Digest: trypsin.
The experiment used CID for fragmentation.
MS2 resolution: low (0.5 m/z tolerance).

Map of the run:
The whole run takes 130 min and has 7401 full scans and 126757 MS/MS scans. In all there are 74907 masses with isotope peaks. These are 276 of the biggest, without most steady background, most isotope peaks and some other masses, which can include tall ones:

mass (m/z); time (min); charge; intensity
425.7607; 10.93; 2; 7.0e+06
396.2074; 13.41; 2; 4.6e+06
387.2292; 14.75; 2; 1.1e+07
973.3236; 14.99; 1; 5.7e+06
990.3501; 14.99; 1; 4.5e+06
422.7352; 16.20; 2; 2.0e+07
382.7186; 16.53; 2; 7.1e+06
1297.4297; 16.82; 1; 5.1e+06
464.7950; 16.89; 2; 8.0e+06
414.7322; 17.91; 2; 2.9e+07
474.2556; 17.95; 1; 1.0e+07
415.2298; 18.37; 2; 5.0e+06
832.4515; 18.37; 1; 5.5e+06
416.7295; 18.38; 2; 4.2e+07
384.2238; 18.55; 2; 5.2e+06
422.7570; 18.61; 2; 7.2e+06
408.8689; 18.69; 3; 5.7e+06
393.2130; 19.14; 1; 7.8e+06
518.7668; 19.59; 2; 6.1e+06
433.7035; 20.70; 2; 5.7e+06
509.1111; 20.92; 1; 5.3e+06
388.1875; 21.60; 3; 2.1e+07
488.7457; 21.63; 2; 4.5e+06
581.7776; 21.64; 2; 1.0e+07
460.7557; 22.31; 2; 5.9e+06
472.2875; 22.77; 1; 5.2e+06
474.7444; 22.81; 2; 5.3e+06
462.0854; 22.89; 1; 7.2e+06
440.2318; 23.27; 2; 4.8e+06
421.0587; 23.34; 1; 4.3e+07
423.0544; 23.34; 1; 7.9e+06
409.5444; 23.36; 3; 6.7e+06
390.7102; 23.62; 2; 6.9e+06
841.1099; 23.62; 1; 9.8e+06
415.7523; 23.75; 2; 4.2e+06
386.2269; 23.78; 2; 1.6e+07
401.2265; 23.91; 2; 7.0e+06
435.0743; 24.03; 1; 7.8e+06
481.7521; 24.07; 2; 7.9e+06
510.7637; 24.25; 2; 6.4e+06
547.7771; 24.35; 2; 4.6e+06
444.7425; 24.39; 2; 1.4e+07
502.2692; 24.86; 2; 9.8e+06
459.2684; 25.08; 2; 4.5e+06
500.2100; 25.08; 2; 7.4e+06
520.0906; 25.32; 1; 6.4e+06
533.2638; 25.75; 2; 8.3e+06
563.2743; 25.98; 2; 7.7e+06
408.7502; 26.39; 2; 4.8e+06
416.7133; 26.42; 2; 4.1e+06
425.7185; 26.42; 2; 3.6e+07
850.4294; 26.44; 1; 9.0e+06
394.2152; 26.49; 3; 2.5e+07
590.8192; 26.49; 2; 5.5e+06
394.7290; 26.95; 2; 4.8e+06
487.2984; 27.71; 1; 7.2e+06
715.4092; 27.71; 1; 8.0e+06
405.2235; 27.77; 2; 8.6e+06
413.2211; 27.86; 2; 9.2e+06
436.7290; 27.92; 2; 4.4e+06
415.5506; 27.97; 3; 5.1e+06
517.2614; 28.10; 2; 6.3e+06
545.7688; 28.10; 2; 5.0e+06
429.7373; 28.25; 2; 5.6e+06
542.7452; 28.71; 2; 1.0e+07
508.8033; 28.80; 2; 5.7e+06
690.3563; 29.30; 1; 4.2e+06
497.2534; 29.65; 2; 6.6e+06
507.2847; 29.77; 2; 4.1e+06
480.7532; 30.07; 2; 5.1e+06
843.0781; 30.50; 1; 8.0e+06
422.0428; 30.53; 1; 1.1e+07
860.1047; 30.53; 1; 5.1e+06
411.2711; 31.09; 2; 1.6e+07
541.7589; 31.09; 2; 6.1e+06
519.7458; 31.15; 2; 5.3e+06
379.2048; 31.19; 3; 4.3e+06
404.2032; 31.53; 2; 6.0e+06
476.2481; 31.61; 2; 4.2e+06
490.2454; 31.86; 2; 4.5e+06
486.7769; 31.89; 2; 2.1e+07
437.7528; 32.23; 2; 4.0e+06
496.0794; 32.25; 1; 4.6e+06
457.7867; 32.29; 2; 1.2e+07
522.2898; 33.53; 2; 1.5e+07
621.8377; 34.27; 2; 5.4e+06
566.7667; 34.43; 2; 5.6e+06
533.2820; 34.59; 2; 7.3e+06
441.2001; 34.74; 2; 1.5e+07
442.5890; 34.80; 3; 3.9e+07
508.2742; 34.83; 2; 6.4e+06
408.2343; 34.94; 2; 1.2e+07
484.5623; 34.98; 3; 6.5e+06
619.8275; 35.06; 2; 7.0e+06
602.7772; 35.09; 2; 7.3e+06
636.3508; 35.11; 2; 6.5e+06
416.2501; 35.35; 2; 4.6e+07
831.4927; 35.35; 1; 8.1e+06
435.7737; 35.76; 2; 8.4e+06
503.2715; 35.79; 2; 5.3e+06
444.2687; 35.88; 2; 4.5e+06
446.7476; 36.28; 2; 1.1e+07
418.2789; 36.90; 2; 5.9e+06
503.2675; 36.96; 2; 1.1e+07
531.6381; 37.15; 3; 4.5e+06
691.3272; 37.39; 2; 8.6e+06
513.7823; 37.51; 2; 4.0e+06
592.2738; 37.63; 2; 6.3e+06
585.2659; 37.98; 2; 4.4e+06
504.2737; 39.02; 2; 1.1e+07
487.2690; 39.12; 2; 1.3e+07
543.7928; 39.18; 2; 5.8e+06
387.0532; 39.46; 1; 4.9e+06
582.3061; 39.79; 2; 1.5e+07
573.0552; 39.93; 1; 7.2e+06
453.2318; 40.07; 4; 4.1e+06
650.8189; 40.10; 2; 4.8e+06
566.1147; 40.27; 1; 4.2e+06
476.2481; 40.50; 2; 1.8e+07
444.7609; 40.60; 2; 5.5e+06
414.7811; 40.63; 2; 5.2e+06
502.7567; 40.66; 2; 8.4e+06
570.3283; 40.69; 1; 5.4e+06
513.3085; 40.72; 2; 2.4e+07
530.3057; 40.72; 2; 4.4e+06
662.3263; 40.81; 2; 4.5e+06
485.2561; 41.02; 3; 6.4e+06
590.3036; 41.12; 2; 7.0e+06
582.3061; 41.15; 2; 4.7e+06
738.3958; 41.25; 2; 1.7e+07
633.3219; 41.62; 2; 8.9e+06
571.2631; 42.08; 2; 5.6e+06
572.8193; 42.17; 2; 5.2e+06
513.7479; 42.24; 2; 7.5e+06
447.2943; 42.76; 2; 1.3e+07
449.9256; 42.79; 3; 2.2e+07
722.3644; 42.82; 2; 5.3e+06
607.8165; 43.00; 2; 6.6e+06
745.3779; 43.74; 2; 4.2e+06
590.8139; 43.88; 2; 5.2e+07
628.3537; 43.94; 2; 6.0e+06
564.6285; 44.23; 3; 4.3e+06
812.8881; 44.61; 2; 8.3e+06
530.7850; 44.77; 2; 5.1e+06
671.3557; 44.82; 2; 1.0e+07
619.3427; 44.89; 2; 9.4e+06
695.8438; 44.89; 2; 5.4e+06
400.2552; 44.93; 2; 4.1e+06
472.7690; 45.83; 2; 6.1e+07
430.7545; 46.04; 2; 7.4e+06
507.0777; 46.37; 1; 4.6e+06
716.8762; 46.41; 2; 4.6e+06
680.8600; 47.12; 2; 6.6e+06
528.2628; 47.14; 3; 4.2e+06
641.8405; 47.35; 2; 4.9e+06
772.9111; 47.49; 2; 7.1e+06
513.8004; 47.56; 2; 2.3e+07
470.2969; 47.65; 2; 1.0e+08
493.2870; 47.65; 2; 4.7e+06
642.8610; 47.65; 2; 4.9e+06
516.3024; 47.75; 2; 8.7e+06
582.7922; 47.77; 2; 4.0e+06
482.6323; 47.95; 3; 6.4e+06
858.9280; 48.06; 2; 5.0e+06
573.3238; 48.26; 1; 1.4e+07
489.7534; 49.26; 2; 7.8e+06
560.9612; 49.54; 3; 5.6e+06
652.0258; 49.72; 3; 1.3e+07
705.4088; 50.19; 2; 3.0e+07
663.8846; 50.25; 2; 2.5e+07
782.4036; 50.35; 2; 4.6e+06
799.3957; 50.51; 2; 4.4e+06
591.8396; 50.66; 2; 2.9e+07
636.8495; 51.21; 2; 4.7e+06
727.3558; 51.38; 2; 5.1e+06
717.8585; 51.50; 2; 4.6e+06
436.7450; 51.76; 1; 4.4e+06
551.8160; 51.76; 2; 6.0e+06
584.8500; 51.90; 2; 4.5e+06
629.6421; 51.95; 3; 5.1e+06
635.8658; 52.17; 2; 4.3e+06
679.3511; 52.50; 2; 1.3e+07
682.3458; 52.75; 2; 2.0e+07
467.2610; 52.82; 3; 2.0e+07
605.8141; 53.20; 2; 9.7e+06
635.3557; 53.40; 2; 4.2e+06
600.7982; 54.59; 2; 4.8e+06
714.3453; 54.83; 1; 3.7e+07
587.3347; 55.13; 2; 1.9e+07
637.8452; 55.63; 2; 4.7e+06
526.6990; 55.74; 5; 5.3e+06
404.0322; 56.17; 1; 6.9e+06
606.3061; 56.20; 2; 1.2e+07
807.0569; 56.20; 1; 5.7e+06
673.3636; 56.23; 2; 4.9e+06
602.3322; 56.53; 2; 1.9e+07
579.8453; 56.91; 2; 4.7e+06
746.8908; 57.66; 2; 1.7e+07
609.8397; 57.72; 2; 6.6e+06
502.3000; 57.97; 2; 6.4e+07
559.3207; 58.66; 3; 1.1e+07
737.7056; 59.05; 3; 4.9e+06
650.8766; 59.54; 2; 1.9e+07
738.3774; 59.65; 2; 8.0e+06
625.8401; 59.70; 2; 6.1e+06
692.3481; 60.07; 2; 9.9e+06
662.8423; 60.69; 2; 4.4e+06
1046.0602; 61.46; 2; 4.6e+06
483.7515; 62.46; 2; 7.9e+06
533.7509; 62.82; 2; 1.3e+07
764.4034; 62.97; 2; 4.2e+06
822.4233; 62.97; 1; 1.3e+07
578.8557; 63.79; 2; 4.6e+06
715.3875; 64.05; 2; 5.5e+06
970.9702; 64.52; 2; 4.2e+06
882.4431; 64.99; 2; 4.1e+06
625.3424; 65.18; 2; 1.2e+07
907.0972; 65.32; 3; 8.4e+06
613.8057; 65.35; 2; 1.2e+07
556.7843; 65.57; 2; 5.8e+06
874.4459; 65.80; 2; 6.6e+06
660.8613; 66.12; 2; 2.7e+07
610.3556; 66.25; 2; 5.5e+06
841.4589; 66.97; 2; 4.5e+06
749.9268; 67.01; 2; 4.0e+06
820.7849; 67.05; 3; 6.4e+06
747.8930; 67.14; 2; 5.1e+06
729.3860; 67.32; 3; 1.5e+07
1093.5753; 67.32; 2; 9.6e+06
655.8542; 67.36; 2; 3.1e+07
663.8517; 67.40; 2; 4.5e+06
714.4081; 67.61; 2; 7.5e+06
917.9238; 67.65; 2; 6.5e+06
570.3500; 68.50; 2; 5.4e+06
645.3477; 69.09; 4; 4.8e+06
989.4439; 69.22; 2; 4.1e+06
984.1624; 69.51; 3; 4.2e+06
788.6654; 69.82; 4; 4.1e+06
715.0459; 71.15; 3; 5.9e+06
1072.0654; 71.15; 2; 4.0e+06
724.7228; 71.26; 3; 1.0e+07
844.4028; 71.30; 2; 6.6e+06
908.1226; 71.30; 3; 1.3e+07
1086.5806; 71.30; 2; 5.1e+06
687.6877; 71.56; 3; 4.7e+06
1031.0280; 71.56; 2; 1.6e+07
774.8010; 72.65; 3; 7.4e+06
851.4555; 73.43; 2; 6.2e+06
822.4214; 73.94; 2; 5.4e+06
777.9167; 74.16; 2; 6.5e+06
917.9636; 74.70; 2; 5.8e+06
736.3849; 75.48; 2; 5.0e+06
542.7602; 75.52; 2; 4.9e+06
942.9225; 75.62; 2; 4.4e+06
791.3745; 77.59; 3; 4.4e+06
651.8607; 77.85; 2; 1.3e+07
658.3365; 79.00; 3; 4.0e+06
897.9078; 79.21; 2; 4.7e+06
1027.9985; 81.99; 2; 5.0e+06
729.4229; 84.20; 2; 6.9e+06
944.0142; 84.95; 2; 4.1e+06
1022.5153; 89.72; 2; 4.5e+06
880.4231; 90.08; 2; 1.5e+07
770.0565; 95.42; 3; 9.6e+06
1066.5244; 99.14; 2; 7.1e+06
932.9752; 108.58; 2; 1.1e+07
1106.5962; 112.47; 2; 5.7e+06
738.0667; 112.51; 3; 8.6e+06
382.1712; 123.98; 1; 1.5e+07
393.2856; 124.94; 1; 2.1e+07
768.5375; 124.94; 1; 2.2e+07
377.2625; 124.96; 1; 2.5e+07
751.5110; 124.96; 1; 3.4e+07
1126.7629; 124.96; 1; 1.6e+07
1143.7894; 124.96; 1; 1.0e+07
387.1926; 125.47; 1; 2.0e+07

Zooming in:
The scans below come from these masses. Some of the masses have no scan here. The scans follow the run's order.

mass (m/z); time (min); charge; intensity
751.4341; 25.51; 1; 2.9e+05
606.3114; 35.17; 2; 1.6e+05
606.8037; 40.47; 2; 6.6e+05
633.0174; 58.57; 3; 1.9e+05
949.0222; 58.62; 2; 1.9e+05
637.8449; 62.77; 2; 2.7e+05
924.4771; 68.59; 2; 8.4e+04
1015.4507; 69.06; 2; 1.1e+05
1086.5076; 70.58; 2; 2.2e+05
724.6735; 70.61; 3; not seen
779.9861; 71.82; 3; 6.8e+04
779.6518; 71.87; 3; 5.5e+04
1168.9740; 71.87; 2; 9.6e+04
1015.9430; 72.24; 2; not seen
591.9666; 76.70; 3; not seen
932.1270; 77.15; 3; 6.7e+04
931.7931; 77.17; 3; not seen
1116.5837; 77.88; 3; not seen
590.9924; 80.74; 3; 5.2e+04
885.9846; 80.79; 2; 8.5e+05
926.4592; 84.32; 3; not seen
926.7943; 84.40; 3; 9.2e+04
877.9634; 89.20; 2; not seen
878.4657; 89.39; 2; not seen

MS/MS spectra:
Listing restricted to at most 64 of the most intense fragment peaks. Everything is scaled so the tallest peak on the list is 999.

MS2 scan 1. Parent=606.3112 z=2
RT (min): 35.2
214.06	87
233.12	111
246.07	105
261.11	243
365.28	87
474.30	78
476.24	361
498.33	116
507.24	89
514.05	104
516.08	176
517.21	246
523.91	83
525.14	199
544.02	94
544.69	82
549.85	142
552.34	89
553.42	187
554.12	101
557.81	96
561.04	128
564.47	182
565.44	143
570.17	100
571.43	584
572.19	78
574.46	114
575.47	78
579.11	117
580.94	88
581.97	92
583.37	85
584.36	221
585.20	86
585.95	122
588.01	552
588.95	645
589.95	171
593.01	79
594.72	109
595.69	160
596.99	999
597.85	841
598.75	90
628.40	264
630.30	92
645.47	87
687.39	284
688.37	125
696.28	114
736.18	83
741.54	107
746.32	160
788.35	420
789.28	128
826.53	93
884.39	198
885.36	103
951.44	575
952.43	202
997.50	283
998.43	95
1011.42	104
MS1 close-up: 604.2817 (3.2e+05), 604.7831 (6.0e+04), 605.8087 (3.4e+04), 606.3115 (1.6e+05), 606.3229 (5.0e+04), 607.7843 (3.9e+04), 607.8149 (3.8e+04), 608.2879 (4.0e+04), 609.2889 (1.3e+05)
Labelled peaks: 246.07 y(2) +AR, 516.08 y(5) +GNV, 630.30 y(6) +N, 687.39 y(7) +G, 788.35 y(8) +T, 951.44 y(9) +Y, 476.24 y(9)(2+), 549.85 y(10)(2+) +F, 261.11 b(2) +IF, 525.14 b(4) +YT, 696.28 b(6) +GN, 507.24 b(4)-H2O, 233.12 a(2), 596.99 parent-H2O(2+), 688.37 y(7) iso1, 789.28 y(8) iso1, 952.43 y(9) iso1
Plausible peptides:
1) IFYTGNGNVAR: 99%

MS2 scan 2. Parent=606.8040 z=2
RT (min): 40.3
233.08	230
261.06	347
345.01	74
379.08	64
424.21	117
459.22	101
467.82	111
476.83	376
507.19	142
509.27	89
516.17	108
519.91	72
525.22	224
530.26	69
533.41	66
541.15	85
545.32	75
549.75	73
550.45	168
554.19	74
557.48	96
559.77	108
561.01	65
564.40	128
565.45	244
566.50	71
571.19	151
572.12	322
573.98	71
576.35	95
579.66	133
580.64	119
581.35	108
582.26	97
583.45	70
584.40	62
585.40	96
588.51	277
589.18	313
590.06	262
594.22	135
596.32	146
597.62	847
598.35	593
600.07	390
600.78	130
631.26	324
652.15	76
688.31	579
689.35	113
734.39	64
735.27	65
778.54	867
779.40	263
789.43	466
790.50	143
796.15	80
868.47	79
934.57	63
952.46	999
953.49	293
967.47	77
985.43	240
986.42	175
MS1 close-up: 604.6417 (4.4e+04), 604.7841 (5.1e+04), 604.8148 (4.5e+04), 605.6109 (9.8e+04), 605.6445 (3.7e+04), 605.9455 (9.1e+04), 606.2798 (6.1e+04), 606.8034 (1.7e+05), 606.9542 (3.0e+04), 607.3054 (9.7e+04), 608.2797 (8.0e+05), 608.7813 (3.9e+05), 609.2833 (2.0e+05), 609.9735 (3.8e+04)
Compared with scan 1, this peptide measures about 0.99 Da heavier. The peaks in common include scan 1's b(2), b(4) and y(5).
Labelled peaks: 459.22 y(4), 516.17 y(5) +G, 631.26 y(6) +N[Deamidated], 688.31 y(7) +G, 789.43 y(8) +T, 952.46 y(9) +Y, 476.83 y(9)(2+), 550.45 y(10)(2+) +F, 261.06 b(2) +IF, 424.21 b(3) +Y, 525.22 b(4) +T, 868.47 b(8), 967.47 b(9) +V, 507.19 b(4)-H2O, 233.08 a(2), 554.19 a(5), 597.62 parent-H2O(2+), 689.35 y(7) iso1, 790.50 y(8) iso1, 953.49 y(9) iso1
Plausible peptides:
1) IFYTGN[Deamidated]GNVAR: 95%

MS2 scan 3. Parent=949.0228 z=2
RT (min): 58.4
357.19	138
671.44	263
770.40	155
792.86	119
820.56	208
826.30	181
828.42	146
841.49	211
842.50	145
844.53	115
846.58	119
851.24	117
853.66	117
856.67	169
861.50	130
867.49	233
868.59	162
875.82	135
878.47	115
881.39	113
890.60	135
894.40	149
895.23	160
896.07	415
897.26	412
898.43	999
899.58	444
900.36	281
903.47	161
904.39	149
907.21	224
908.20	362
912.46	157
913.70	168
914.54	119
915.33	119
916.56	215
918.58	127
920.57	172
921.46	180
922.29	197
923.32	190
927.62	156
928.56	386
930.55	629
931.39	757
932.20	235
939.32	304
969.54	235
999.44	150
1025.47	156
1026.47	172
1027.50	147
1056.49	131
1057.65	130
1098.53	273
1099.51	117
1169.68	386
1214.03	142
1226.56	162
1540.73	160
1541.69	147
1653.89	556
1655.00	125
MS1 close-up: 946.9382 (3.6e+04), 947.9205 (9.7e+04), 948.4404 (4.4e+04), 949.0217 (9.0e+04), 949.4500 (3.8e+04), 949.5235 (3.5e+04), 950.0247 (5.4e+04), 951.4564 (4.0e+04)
Labelled peaks: 357.19 y(3) +LPK, 671.44 y(7), 770.40 y(8) +V, 841.49 y(9) +A, 898.43 y(10) +G, 969.54 y(11) +A, 1098.53 y(12) +E, 1169.68 y(13) +A, 792.86 y(17)(2+), 828.42 y(18)(2+) +A, 928.56 b(9), 999.44 b(10) +A, 1056.49 b(11) +G, 1226.56 b(13) +AV, 1540.73 b(17), 1653.89 b(18) +L, 842.50 y(9) iso1, 899.58 y(10) iso1, 1099.51 y(12) iso1, 1541.69 b(17) iso1, 1655.00 b(18) iso1
Plausible peptides:
1) LQAQSSLAEAGAVSGVALPK: 99%

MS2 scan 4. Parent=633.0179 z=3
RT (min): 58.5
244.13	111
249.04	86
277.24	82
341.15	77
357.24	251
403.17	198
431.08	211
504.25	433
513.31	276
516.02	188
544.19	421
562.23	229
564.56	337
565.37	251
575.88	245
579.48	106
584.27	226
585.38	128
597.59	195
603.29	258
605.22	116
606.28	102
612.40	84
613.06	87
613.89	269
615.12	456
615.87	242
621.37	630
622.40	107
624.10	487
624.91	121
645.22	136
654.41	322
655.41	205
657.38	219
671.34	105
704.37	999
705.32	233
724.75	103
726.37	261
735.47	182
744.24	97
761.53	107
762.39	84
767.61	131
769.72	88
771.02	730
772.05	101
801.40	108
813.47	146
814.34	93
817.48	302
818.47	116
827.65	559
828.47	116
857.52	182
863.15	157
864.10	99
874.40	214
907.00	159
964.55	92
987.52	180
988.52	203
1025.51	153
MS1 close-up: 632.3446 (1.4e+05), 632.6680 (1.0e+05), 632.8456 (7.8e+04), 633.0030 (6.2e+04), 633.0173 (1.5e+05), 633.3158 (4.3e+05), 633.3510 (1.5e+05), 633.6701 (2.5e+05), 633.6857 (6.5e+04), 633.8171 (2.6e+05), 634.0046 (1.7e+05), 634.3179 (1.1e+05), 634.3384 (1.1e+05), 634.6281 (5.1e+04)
Labelled peaks: 244.13 y(2) +PK, 357.24 y(3) +L, 584.27 y(6) +GVA, 671.34 y(7) +S, 615.12 b(6), 564.56 b(12)(2+), 613.89 b(13)(2+) +V, 657.38 b(14)(2+) +S, 735.47 b(16)(2+) +GV, 771.02 b(17)(2+) +A, 827.65 b(18)(2+) +L
Plausible peptides:
1) LQAQSSLAEAGAVSGVALPK: 90%

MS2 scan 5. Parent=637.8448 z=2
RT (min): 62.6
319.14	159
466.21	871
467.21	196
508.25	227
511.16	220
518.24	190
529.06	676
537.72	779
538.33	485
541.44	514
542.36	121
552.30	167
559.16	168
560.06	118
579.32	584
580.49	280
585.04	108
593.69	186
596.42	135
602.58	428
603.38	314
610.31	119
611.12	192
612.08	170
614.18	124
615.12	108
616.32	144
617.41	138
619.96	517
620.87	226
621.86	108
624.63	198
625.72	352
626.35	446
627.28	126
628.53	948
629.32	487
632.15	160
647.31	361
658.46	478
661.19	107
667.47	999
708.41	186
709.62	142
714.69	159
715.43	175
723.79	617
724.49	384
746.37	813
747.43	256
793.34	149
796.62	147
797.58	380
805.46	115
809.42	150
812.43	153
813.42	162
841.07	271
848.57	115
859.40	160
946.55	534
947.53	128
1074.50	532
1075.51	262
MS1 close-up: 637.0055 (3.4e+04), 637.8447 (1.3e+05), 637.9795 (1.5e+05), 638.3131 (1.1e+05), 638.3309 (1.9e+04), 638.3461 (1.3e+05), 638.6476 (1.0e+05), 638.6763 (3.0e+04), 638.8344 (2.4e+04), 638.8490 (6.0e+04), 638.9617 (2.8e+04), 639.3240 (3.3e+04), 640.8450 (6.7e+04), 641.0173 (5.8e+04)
Labelled peaks: 518.24 y(4), 647.31 y(5) +E, 746.37 y(6) +V, 859.40 y(7) +L, 946.55 y(8) +S, 1074.50 y(9) +Q, 537.72 y(9)(2+), 610.31 b(6)-H2O, 747.43 y(6) iso1, 947.53 y(8) iso1, 1075.51 y(9) iso1
Plausible peptides:
1) TVQSLVEELEK: 99%

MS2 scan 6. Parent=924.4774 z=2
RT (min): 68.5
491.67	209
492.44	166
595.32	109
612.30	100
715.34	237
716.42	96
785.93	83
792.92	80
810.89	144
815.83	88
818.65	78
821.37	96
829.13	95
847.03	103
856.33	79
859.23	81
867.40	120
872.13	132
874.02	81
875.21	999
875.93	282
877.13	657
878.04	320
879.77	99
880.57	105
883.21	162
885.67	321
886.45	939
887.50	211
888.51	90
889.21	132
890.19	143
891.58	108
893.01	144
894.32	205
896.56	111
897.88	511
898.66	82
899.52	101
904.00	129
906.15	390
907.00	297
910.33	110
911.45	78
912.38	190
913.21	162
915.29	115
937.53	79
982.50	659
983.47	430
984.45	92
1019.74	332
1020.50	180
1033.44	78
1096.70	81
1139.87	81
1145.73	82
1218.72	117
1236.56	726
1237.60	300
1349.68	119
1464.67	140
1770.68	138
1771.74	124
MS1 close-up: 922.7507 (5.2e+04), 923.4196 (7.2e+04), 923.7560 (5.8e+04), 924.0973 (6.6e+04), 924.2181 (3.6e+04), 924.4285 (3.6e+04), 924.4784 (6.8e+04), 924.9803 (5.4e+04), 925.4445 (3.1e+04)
Labelled peaks: 937.53 y(8), 1236.56 y(11) +PSD, 1349.68 y(12) +L, 1464.67 y(13) +D, 810.89 y(15)(2+) +GV, 867.40 y(16)(2+) +L, 612.30 b(6), 818.65 y(7)-H2O, 595.32 b(6)-NH3, 894.32 b(9)-NH3, 915.29 parent-H2O(2+), 1237.60 y(11) iso1
Plausible peptides:
1) NLGVDLPSDTYVSQALR: 90%

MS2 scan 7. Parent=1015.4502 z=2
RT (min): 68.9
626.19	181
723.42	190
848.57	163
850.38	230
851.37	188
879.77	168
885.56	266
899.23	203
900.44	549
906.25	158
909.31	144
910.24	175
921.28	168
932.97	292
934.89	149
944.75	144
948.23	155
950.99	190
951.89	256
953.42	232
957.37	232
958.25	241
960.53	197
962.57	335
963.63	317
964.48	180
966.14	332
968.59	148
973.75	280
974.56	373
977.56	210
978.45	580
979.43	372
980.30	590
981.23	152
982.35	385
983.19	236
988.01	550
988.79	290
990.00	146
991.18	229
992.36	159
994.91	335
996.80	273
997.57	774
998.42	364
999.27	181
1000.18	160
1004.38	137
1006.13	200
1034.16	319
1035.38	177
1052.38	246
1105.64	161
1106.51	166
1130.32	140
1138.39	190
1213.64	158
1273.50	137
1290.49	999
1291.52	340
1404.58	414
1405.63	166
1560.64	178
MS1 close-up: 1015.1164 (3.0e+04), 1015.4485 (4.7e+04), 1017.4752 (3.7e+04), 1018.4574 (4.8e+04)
Labelled peaks: 921.28 y(8), 978.45 y(9) +G, 1106.51 y(11) +GA, 1290.49 y(13) +PS, 1404.58 y(14) +N, 626.19 b(5), 1052.38 b(10), 1273.50 y(13)-NH3, 723.42 b(6)-NH3, 906.25 b(8)-H2O, 979.43 y(9) iso1, 1291.52 y(13) iso1, 1405.63 y(14) iso1
Plausible peptides:
1) TMFFVNPSGAGPFDDNGEK: 90%

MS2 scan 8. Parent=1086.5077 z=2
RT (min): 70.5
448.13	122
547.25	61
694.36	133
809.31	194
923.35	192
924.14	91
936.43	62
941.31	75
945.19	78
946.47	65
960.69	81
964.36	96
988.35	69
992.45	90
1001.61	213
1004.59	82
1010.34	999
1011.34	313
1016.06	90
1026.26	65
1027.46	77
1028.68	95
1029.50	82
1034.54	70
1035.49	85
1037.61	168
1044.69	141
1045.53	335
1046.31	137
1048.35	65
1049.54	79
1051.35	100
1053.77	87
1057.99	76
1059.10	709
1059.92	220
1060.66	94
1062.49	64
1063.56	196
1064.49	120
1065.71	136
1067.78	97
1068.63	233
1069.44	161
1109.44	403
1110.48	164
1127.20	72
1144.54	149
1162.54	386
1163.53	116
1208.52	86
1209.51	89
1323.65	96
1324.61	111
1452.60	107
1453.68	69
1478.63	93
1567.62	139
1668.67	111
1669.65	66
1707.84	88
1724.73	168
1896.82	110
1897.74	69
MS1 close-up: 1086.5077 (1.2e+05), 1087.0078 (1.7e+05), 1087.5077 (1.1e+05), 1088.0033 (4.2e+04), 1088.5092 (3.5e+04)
Labelled peaks: 448.13 y(4), 547.25 y(5) +V, 694.36 y(6) +F, 809.31 y(7) +D, 923.35 y(8) +N, 1010.34 y(9) +S, 1109.44 y(10) +V, 1208.52 y(11) +V, 1323.65 y(12) +D, 1452.60 y(13) +E, 1567.62 y(14) +D, 1668.67 y(15) +T, 945.19 y(17)(2+) +GY, 1001.61 y(18)(2+) +L, 1057.99 y(19)(2+) +I, 964.36 b(9), 1063.56 b(10) +V, 1162.54 b(11) +V, 1478.63 b(14) +SND, 1724.73 b(16) +FV, 1896.82 b(18) +GD, 946.47 b(9)-H2O, 1045.53 b(10)-H2O, 1144.54 b(11)-H2O, 936.43 a(9), 992.45 y(9)-H2O or y(18)-H2O(2+), 1011.34 y(9) iso1, 1064.49 b(10) iso1, 1110.48 y(10) iso1, 1163.53 b(11) iso1, 1453.68 y(13) iso1, 1669.65 y(15) iso1, 1897.74 b(18) iso1
Plausible peptides:
1) GILGYTDEDVVSNDFVGDTR: 99%

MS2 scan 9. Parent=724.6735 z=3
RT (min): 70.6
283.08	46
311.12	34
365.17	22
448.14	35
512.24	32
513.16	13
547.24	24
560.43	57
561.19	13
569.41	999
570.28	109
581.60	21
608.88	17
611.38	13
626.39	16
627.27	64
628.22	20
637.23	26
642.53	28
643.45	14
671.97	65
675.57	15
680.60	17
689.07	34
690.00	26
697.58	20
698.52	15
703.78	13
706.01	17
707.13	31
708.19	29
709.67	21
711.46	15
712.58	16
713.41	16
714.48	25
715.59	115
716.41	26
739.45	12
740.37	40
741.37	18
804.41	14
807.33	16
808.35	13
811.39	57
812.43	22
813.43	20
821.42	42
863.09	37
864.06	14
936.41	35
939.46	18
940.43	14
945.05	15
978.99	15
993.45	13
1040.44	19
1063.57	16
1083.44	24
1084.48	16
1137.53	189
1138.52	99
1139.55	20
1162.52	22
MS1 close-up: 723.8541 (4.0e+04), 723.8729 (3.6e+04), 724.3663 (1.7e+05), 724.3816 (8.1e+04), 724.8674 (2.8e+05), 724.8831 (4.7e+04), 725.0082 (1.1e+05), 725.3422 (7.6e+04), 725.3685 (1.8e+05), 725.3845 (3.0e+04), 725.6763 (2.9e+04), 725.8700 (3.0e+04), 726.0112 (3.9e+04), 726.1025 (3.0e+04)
The same neutral mass as scan 8, at another charge and at about the same time. Shared peaks include scan 8's b(11), y(4) and y(5).
Labelled peaks: 448.14 y(4), 547.24 y(5) +V, 1162.52 b(11), 863.09 b(16)(2+), 821.42 a(8)
Plausible peptides:
1) GILGYTDEDVVSNDFVGDTR: 75%
2) GILGYTEDDVVSTDFVGDNR: 10%
The fragments do not clearly separate these candidates.

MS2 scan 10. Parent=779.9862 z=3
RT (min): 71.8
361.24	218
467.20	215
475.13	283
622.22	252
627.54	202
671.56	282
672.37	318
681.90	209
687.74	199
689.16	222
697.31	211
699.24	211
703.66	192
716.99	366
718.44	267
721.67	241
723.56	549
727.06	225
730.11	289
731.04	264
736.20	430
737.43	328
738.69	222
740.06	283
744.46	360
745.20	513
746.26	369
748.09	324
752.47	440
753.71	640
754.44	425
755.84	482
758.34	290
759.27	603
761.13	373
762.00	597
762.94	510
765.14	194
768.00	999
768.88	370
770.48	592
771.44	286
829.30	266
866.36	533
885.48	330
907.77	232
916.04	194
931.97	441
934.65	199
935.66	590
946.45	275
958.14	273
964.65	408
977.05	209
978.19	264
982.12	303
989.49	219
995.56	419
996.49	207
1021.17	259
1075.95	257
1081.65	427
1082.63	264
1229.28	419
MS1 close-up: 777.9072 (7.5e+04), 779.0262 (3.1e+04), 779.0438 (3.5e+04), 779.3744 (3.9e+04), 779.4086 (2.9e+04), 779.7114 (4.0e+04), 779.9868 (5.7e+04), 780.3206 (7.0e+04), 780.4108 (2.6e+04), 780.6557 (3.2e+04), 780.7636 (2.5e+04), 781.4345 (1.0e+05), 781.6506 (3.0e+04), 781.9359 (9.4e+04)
Labelled peaks: 361.24 y(2) +WR, 475.13 y(3) +N, 622.22 y(4) +F, 866.36 y(6) +DE, 995.56 y(7) +E, 1229.28 b(12), 671.56 b(13)(2+) +L, 736.20 b(14)(2+) +E, 931.97 b(17)(2+) +DEF, 1081.65 b(19)(2+) +NW, 996.49 y(7) iso1
Plausible peptides:
1) VPGDEEEDGADDLEDEFNWR isolated at M+1: 90%

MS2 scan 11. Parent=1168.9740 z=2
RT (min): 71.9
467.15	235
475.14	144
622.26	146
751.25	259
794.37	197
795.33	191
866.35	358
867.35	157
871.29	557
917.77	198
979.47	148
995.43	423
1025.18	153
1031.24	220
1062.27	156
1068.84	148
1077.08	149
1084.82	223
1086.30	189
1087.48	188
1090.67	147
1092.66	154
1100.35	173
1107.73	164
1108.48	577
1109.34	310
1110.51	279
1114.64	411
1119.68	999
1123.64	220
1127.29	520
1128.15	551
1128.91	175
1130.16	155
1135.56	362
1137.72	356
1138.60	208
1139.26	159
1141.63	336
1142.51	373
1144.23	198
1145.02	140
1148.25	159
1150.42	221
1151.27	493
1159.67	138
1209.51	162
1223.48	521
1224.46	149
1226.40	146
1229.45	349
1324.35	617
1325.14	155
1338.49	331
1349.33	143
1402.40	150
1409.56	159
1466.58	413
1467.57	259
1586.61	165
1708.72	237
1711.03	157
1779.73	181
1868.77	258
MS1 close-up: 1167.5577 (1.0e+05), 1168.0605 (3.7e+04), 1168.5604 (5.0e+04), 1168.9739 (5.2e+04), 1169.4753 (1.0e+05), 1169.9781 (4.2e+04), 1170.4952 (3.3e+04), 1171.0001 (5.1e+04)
Labelled peaks: 475.14 y(3) +NWR, 622.26 y(4) +F, 751.25 y(5) +E, 866.35 y(6) +D, 995.43 y(7) +E, 1108.48 y(8) +L, 1223.48 y(9) +D, 1338.49 y(10) +D, 1409.56 y(11) +A, 1466.58 y(12) +G, 1119.68 y(19)(2+), 871.29 b(8), 1229.45 b(12), 1586.61 b(15) +LED, 867.35 y(6) iso1, 1109.34 y(8) iso1, 1224.46 y(9) iso1, 1467.57 y(12) iso1
Plausible peptides:
1) VPGDEEEDGADDLEDEFNWR: 99%

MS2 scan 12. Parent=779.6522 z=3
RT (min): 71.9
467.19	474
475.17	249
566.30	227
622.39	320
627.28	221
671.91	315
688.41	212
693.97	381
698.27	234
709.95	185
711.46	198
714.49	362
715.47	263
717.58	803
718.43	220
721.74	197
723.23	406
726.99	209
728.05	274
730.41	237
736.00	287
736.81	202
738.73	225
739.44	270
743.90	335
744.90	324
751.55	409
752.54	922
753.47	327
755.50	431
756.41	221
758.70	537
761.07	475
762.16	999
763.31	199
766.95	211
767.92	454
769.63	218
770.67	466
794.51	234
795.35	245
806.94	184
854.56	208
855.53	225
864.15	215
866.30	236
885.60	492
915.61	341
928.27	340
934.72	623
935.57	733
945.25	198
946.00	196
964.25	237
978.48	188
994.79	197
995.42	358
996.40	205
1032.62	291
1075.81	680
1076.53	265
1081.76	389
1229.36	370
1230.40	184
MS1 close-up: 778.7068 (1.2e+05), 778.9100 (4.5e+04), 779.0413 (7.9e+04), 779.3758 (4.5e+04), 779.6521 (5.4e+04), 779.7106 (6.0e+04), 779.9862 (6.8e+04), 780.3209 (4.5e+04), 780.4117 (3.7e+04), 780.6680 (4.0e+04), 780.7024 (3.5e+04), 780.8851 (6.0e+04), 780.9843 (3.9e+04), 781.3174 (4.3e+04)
Same neutral mass as scan 11, in a different charge state and at about the same time. Shared peaks include that scan's b(12), y(3), y(4), y(5), y(6) and y(7).
Labelled peaks: 475.17 y(3) +NWR, 622.39 y(4) +F, 751.55 y(5) +E, 866.30 y(6) +D, 995.42 y(7) +E, 627.28 b(6), 928.27 b(9) +EDG, 1229.36 b(12) +ADD, 671.91 b(13)(2+) +L, 1081.76 b(19)(2+), 996.40 y(7) iso1, 1230.40 b(12) iso1
Plausible peptides:
1) VPGDEEEDGADDLEDEFNWR: 90%

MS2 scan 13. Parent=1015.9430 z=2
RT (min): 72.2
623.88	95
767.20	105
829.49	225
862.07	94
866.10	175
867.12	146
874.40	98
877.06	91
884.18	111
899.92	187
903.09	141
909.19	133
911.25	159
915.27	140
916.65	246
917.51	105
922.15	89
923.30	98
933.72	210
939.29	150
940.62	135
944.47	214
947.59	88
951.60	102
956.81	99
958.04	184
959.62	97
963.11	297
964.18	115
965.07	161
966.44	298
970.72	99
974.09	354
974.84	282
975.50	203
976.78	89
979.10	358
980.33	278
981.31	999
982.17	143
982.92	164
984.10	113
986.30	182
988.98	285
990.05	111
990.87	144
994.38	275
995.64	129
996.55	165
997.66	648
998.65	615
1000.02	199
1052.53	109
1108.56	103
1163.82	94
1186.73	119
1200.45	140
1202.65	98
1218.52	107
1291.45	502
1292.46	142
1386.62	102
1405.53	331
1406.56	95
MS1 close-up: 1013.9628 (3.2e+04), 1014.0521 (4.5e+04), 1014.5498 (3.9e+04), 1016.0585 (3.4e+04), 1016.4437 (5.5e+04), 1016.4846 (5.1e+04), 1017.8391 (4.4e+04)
Labelled peaks: 922.15 y(8), 979.10 y(9) +G, 1291.45 y(13), 1405.53 y(14) +N, 899.92 y(17)(2+) +FFV, 981.31 b(9), 1052.53 b(10) +A, 982.17 b(9) iso1, 1292.46 y(13) iso1, 1406.56 y(14) iso1
Plausible peptides:
1) TMFFVNPSGAGPFDDN[Deamidated]GEK: 40%
2) none of these: 60%

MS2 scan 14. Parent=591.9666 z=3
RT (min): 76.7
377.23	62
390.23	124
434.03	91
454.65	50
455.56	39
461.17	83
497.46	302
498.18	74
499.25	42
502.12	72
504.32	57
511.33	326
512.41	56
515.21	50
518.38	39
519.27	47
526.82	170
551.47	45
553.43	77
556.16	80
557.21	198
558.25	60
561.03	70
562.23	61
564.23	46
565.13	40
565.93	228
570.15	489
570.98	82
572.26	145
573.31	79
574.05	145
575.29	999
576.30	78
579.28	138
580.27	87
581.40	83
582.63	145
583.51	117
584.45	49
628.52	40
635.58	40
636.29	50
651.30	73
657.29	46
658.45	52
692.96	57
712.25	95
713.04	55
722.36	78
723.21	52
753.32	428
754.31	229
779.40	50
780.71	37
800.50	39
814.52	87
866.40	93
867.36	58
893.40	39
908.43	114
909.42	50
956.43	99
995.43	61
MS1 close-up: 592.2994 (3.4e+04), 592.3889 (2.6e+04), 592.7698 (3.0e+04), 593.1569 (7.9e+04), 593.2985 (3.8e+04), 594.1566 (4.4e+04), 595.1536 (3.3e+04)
Labelled peaks: 390.23 y(3) +GWK, 461.17 y(4) +A, 753.32 y(6) +YE, 866.40 y(7) +I, 434.03 y(7)(2+), 995.43 y(8) +E, 498.18 y(8)(2+), 504.32 b(4), 651.30 b(5) +F, 779.40 b(6) +Q, 908.43 b(7) +E, 454.65 b(7)(2+), 511.33 b(8)(2+) +I, 657.29 b(10)(2+) +YE, 814.52 b(13)(2+) +AGW, 572.26 y(5)-H2O, 754.31 y(6) iso1, 867.36 y(7) iso1, 909.42 b(7) iso1
Plausible peptides:
1) FKDIFQEIYEAGWK: 99%

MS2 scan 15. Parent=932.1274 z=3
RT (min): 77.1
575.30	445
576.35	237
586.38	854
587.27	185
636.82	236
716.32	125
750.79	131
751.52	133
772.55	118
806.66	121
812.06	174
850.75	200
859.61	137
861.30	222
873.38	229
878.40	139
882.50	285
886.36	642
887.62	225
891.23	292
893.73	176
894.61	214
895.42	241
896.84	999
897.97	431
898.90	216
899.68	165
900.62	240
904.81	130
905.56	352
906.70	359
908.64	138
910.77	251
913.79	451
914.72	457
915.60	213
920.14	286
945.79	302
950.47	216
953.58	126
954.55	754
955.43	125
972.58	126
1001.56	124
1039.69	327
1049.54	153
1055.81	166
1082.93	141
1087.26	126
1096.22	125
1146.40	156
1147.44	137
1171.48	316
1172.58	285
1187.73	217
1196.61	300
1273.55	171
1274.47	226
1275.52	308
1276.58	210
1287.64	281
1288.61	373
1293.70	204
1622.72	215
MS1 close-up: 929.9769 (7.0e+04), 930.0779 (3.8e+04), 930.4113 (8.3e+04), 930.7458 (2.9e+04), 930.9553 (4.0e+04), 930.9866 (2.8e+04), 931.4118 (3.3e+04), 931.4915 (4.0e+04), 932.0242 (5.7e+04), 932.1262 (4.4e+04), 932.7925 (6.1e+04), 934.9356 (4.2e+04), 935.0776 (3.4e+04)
Labelled peaks: 1171.48 y(10), 586.38 y(10)(2+), 636.82 y(11)(2+) +T, 750.79 y(13)(2+) +PM, 873.38 y(15)(2+) +DE, 954.55 y(16)(2+) +Y, 1039.69 y(18)(2+) +GI, 1096.22 y(19)(2+) +L, 716.32 b(7), 886.36 b(9) +GI, 1049.54 b(10) +Y, 1293.70 b(12) +DE, 1622.72 b(15) +PMT, 812.06 b(15)(2+), 1146.40 b(21)(2+) or b(11)-H2O, 1172.58 y(10) iso1
Plausible peptides:
1) TGM[Oxidation]ALILGIYDEPMTPGQC[Carbamidomethyl]NLVVER isolated at M+1: 80%
2) none of these: 20%

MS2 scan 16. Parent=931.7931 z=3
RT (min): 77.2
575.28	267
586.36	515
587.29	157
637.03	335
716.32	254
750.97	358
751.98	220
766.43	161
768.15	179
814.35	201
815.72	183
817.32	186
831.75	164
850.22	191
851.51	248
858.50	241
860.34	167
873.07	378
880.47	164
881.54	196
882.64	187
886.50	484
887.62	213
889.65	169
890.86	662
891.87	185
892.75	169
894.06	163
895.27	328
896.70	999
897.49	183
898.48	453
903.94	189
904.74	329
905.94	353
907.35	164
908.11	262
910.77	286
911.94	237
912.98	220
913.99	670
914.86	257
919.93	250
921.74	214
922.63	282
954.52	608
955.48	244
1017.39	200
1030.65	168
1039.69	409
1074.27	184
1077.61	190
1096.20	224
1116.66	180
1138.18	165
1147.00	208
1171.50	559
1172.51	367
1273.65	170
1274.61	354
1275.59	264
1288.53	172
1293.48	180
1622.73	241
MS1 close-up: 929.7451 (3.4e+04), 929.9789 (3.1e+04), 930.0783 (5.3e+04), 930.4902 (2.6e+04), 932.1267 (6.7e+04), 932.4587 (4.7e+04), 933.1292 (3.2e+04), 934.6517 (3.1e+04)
Labelled peaks: 1017.39 y(8), 1074.27 y(9) +G, 1171.50 y(10) +P, 586.36 y(10)(2+), 637.03 y(11)(2+) +T, 750.97 y(13)(2+) +PM, 815.72 y(14)(2+) +E, 873.07 y(15)(2+) +D, 954.52 y(16)(2+) +Y, 1039.69 y(18)(2+) +GI, 1096.20 y(19)(2+) +L, 716.32 b(7), 886.50 b(9) +GI, 1293.48 b(12) +YDE, 1622.73 b(15) +PMT, 860.34 b(16)(2+) +P, 1147.00 b(21)(2+), 851.51 b(16)-H2O(2+), 575.28 a(6), 887.62 b(9) iso1, 1172.51 y(10) iso1
Plausible peptides:
1) TGM[Oxidation]ALILGIYDEPMTPGQC[Carbamidomethyl]NLVVER: 90%

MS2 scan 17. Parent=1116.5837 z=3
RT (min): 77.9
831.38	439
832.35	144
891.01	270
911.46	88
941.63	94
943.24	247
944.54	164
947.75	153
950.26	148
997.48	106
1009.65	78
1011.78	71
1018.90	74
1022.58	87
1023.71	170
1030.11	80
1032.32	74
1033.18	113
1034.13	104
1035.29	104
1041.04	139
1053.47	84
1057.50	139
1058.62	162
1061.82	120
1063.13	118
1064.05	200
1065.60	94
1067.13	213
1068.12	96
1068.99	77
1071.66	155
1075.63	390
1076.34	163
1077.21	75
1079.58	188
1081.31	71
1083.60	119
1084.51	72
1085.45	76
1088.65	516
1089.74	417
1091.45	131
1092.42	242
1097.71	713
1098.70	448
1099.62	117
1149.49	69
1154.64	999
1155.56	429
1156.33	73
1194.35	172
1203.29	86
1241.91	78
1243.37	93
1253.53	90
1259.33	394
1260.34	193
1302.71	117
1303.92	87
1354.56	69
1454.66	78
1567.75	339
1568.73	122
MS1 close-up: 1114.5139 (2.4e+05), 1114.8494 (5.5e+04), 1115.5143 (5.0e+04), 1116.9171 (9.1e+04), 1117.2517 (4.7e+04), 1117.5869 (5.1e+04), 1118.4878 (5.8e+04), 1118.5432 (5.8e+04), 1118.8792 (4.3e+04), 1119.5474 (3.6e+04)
Labelled peaks: 831.38 y(7), 944.54 y(8) +I, 1057.50 y(9) +I, 1154.64 y(10) +P, 891.01 y(16)(2+), 947.75 y(17)(2+) +I, 1454.66 b(13), 1567.75 b(14) +I, 997.48 b(18)(2+), 1041.04 b(19)(2+) +S, 1097.71 b(20)(2+) +L, 1259.33 b(23)(2+) +PII, 832.35 y(7) iso1, 1568.73 b(14) iso1
Plausible peptides:
1) SLNPTQQEKEEGIIPLTDSLPIIPQSYVTH: 90%

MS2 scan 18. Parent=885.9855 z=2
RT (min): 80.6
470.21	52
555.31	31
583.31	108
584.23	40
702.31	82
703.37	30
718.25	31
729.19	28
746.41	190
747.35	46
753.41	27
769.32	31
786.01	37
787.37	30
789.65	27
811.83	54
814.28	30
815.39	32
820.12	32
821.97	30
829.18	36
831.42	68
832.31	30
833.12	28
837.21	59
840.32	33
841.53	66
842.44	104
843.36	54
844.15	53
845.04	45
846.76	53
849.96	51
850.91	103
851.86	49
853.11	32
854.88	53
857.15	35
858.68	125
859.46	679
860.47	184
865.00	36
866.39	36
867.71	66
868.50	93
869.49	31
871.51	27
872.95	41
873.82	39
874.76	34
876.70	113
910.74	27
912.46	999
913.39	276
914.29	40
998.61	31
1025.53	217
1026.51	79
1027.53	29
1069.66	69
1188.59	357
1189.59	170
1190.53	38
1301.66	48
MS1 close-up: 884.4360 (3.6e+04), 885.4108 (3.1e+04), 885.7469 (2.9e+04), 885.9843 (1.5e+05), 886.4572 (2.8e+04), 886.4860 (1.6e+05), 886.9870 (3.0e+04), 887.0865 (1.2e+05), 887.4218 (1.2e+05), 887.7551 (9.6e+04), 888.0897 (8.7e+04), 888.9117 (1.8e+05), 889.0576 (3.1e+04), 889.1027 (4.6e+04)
Labelled peaks: 702.31 y(6), 815.39 y(7) +L, 912.46 y(8) +P, 1025.53 y(9) +I, 1188.59 y(10) +Y, 1301.66 y(11) +I, 470.21 b(4), 583.31 b(5) +I, 746.41 b(6) +Y, 859.46 b(7) +I, 1069.66 b(9) +PL, 841.53 b(7)-H2O, 842.44 b(7)-NH3, 555.31 a(5), 831.42 a(7), 876.70 parent-H2O(2+), 584.23 b(5) iso1, 703.37 y(6) iso1, 747.35 b(6) iso1, 843.36 b(7)-NH3 iso1, 860.47 b(7) iso1, 913.39 y(8) iso1, 1026.51 y(9) iso1, 1189.59 y(10) iso1
Plausible peptides:
1) LDQLIYIPLPDVESR: 99%

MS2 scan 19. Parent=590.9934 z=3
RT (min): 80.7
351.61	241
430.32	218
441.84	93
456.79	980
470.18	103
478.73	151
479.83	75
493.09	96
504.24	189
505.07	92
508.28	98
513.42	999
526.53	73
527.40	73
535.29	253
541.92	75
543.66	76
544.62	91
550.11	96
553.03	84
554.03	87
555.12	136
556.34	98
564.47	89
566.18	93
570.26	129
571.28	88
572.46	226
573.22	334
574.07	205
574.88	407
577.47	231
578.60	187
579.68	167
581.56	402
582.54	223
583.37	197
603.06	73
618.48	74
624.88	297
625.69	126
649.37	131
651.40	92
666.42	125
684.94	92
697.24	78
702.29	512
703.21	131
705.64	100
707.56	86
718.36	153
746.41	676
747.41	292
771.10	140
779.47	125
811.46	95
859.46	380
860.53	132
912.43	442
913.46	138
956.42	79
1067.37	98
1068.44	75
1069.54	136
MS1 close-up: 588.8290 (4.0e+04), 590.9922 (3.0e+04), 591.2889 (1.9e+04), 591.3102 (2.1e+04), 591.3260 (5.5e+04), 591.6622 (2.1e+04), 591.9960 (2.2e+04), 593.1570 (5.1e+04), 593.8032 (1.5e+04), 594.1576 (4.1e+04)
The same neutral mass as scan 18, in a different charge state and at about the same time. Shared peaks include that scan's b(4), b(6), b(7), b(9), y(6) and y(8).
Labelled peaks: 702.29 y(6), 351.61 y(6)(2+), 912.43 y(8) +PL, 456.79 y(8)(2+), 513.42 y(9)(2+) +I, 651.40 y(11)(2+) +IY, 470.18 b(4), 746.41 b(6) +IY, 859.46 b(7) +I, 430.32 b(7)(2+), 956.42 b(8) +P, 478.73 b(8)(2+), 1069.54 b(9) +L, 535.29 b(9)(2+), 526.53 b(9)-H2O(2+), 574.88 b(10)-H2O(2+), 718.36 a(6), 703.21 y(6) iso1, 747.41 b(6) iso1, 860.53 b(7) iso1, 913.46 y(8) iso1
Plausible peptides:
1) LDQLIYIPLPDVESR: 99%

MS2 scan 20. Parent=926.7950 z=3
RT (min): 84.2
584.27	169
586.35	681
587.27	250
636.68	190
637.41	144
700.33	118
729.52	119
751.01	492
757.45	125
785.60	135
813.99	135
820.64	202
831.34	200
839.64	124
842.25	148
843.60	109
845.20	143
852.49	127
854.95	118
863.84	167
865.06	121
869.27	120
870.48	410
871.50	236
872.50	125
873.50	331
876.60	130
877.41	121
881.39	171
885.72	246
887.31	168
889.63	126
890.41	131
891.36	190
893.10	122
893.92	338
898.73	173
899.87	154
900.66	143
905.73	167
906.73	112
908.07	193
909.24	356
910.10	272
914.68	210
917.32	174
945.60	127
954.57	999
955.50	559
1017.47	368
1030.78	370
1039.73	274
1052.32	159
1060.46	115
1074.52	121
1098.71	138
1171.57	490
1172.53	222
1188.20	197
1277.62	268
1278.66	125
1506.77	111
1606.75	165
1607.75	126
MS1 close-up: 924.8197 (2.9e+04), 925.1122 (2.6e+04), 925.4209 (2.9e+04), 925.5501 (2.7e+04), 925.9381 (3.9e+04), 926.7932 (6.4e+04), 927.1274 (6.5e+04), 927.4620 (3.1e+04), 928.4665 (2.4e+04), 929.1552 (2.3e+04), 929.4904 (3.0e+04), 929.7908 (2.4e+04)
Labelled peaks: 729.52 y(6), 1017.47 y(8) +QC[Carbamidomethyl], 1074.52 y(9) +G, 1171.57 y(10) +P, 586.35 y(10)(2+), 751.01 y(13)(2+) +PMT, 954.57 y(16)(2+) +YDE, 1039.73 y(18)(2+) +GI, 700.33 b(7), 757.45 b(8) +G, 870.48 b(9) +I, 1277.62 b(12) +YDE, 1606.75 b(15) +PMT, 881.39 b(17)(2+) +PG, 1188.20 b(22)(2+), 843.60 b(16)-H2O(2+), 852.49 b(9)-H2O or b(16)(2+), 871.50 b(9) iso1, 1172.53 y(10) iso1, 1278.66 b(12) iso1, 1607.75 b(15) iso1
Plausible peptides:
1) TGMALILGIYDEPMTPGQC[Carbamidomethyl]NLVVER isolated at M+1: 99%

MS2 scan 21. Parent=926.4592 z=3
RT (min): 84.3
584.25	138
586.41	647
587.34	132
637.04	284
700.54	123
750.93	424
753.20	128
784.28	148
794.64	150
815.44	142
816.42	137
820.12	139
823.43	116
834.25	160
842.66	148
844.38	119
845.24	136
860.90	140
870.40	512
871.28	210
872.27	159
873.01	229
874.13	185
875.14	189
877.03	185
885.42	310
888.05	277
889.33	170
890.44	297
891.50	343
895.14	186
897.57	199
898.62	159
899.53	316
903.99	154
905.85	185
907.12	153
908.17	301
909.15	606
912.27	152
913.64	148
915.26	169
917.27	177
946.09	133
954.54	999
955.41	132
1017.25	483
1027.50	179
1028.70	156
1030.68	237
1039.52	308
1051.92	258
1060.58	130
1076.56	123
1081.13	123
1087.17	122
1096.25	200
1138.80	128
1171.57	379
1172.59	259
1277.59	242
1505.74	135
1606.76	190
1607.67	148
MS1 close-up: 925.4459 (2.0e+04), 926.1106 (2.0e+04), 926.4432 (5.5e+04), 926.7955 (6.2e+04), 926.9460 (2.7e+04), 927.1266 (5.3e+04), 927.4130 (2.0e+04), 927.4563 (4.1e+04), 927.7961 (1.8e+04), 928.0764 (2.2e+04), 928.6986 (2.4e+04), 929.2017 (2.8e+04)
Compared with scan 16, the neutral mass is about 16.00 Da lighter. Recurring here: scan 16's y(10), y(10)(2+), y(13)(2+), y(14)(2+), y(15)(2+), y(16)(2+), y(18)(2+) and y(19)(2+). Shifted by that mass, divided by the ion's charge: scan 16's b(9) to 870.40, b(12) to 1277.59, b(15) to 1606.76, b(21)(2+) to 1138.80.
Labelled peaks: 889.33 y(7), 1171.57 y(10) +PGQ, 586.41 y(10)(2+), 750.93 y(13)(2+) +PMT, 815.44 y(14)(2+) +E, 873.01 y(15)(2+) +D, 954.54 y(16)(2+) +Y, 1039.52 y(18)(2+) +GI, 1096.25 y(19)(2+) +L, 870.40 b(9), 1277.59 b(12) +YDE, 1505.74 b(14) +PM, 1606.76 b(15) +T, 1138.80 b(21)(2+), 871.28 b(9) iso1, 1172.59 y(10) iso1, 1607.67 b(15) iso1
Plausible peptides:
1) TGMALILGIYDEPMTPGQC[Carbamidomethyl]NLVVER: 90%

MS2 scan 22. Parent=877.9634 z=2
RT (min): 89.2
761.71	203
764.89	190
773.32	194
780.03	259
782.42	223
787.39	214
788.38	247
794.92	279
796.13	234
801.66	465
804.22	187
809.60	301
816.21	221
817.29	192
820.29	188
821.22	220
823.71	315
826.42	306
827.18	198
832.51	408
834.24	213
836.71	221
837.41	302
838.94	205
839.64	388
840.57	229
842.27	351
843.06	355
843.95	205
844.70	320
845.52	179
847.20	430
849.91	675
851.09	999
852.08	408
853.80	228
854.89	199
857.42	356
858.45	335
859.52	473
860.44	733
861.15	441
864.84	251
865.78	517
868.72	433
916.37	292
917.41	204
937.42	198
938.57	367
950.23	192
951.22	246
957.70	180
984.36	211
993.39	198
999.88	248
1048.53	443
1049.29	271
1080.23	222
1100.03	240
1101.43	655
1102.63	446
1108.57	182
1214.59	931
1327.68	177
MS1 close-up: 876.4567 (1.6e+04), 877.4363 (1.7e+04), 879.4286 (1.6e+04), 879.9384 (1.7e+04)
Labelled peaks: 839.64 y(7), 938.57 y(8) +V, 1101.43 y(9) +Y, 1214.59 y(10) +L, 1327.68 y(11) +I, 916.37 b(9), 868.72 parent-H2O(2+), 840.57 y(7) iso1, 917.41 b(9) iso1
Plausible peptides:
1) SSGPVILYVEDLFTSK: 60%
2) none of these: 40%

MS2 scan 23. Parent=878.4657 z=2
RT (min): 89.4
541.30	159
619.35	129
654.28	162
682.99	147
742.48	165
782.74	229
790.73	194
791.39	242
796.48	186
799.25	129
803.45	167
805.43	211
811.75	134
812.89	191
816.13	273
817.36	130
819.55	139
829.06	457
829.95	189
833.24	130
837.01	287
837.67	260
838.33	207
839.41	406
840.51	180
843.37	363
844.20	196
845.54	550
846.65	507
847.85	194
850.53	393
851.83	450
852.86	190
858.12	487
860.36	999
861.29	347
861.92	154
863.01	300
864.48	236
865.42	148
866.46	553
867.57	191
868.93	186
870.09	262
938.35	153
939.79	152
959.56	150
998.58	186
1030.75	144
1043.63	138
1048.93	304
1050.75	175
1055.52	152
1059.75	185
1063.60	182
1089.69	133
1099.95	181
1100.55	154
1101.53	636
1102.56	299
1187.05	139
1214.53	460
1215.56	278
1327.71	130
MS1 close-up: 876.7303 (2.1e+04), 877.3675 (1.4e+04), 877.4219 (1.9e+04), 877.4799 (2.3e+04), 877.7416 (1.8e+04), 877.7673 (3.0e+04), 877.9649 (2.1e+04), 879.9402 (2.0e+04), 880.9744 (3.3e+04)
Labelled peaks: 839.41 y(7), 938.35 y(8) +V, 1101.53 y(9) +Y, 1214.53 y(10) +L, 1327.71 y(11) +I, 541.30 b(6), 654.28 b(7) +L, 868.93 parent-H2O(2+), 840.51 y(7) iso1, 1102.56 y(9) iso1, 1215.56 y(10) iso1
Plausible peptides:
1) SSGPVILYVEDLFTSK isolated at M+1: 75%
2) none of these: 25%

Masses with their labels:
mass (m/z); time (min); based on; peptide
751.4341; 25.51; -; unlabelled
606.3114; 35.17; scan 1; IFYTGNGNVAR
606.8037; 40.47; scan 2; IFYTGN[Deamidated]GNVAR
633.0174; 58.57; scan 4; LQAQSSLAEAGAVSGVALPK
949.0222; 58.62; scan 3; LQAQSSLAEAGAVSGVALPK
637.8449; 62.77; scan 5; TVQSLVEELEK
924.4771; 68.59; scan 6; NLGVDLPSDTYVSQALR
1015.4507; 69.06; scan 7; TMFFVNPSGAGPFDDNGEK
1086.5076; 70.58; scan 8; GILGYTDEDVVSNDFVGDTR
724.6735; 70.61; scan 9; GILGYTDEDVVSNDFVGDTR (uncertain)
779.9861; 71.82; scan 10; VPGDEEEDGADDLEDEFNWR isolated at M+1
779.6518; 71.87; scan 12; VPGDEEEDGADDLEDEFNWR
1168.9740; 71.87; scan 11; VPGDEEEDGADDLEDEFNWR
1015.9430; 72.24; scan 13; TMFFVNPSGAGPFDDN[Deamidated]GEK (only a guess)
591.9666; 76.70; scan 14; FKDIFQEIYEAGWK
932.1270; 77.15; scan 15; TGM[Oxidation]ALILGIYDEPMTPGQC[Carbamidomethyl]NLVVER isolated at M+1 (uncertain)
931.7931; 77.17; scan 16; TGM[Oxidation]ALILGIYDEPMTPGQC[Carbamidomethyl]NLVVER
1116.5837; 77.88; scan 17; SLNPTQQEKEEGIIPLTDSLPIIPQSYVTH
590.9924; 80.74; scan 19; LDQLIYIPLPDVESR
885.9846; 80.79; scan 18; LDQLIYIPLPDVESR
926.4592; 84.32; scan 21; TGMALILGIYDEPMTPGQC[Carbamidomethyl]NLVVER
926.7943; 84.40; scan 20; TGMALILGIYDEPMTPGQC[Carbamidomethyl]NLVVER isolated at M+1
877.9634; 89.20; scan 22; SSGPVILYVEDLFTSK (uncertain)
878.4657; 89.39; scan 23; SSGPVILYVEDLFTSK isolated at M+1 (uncertain)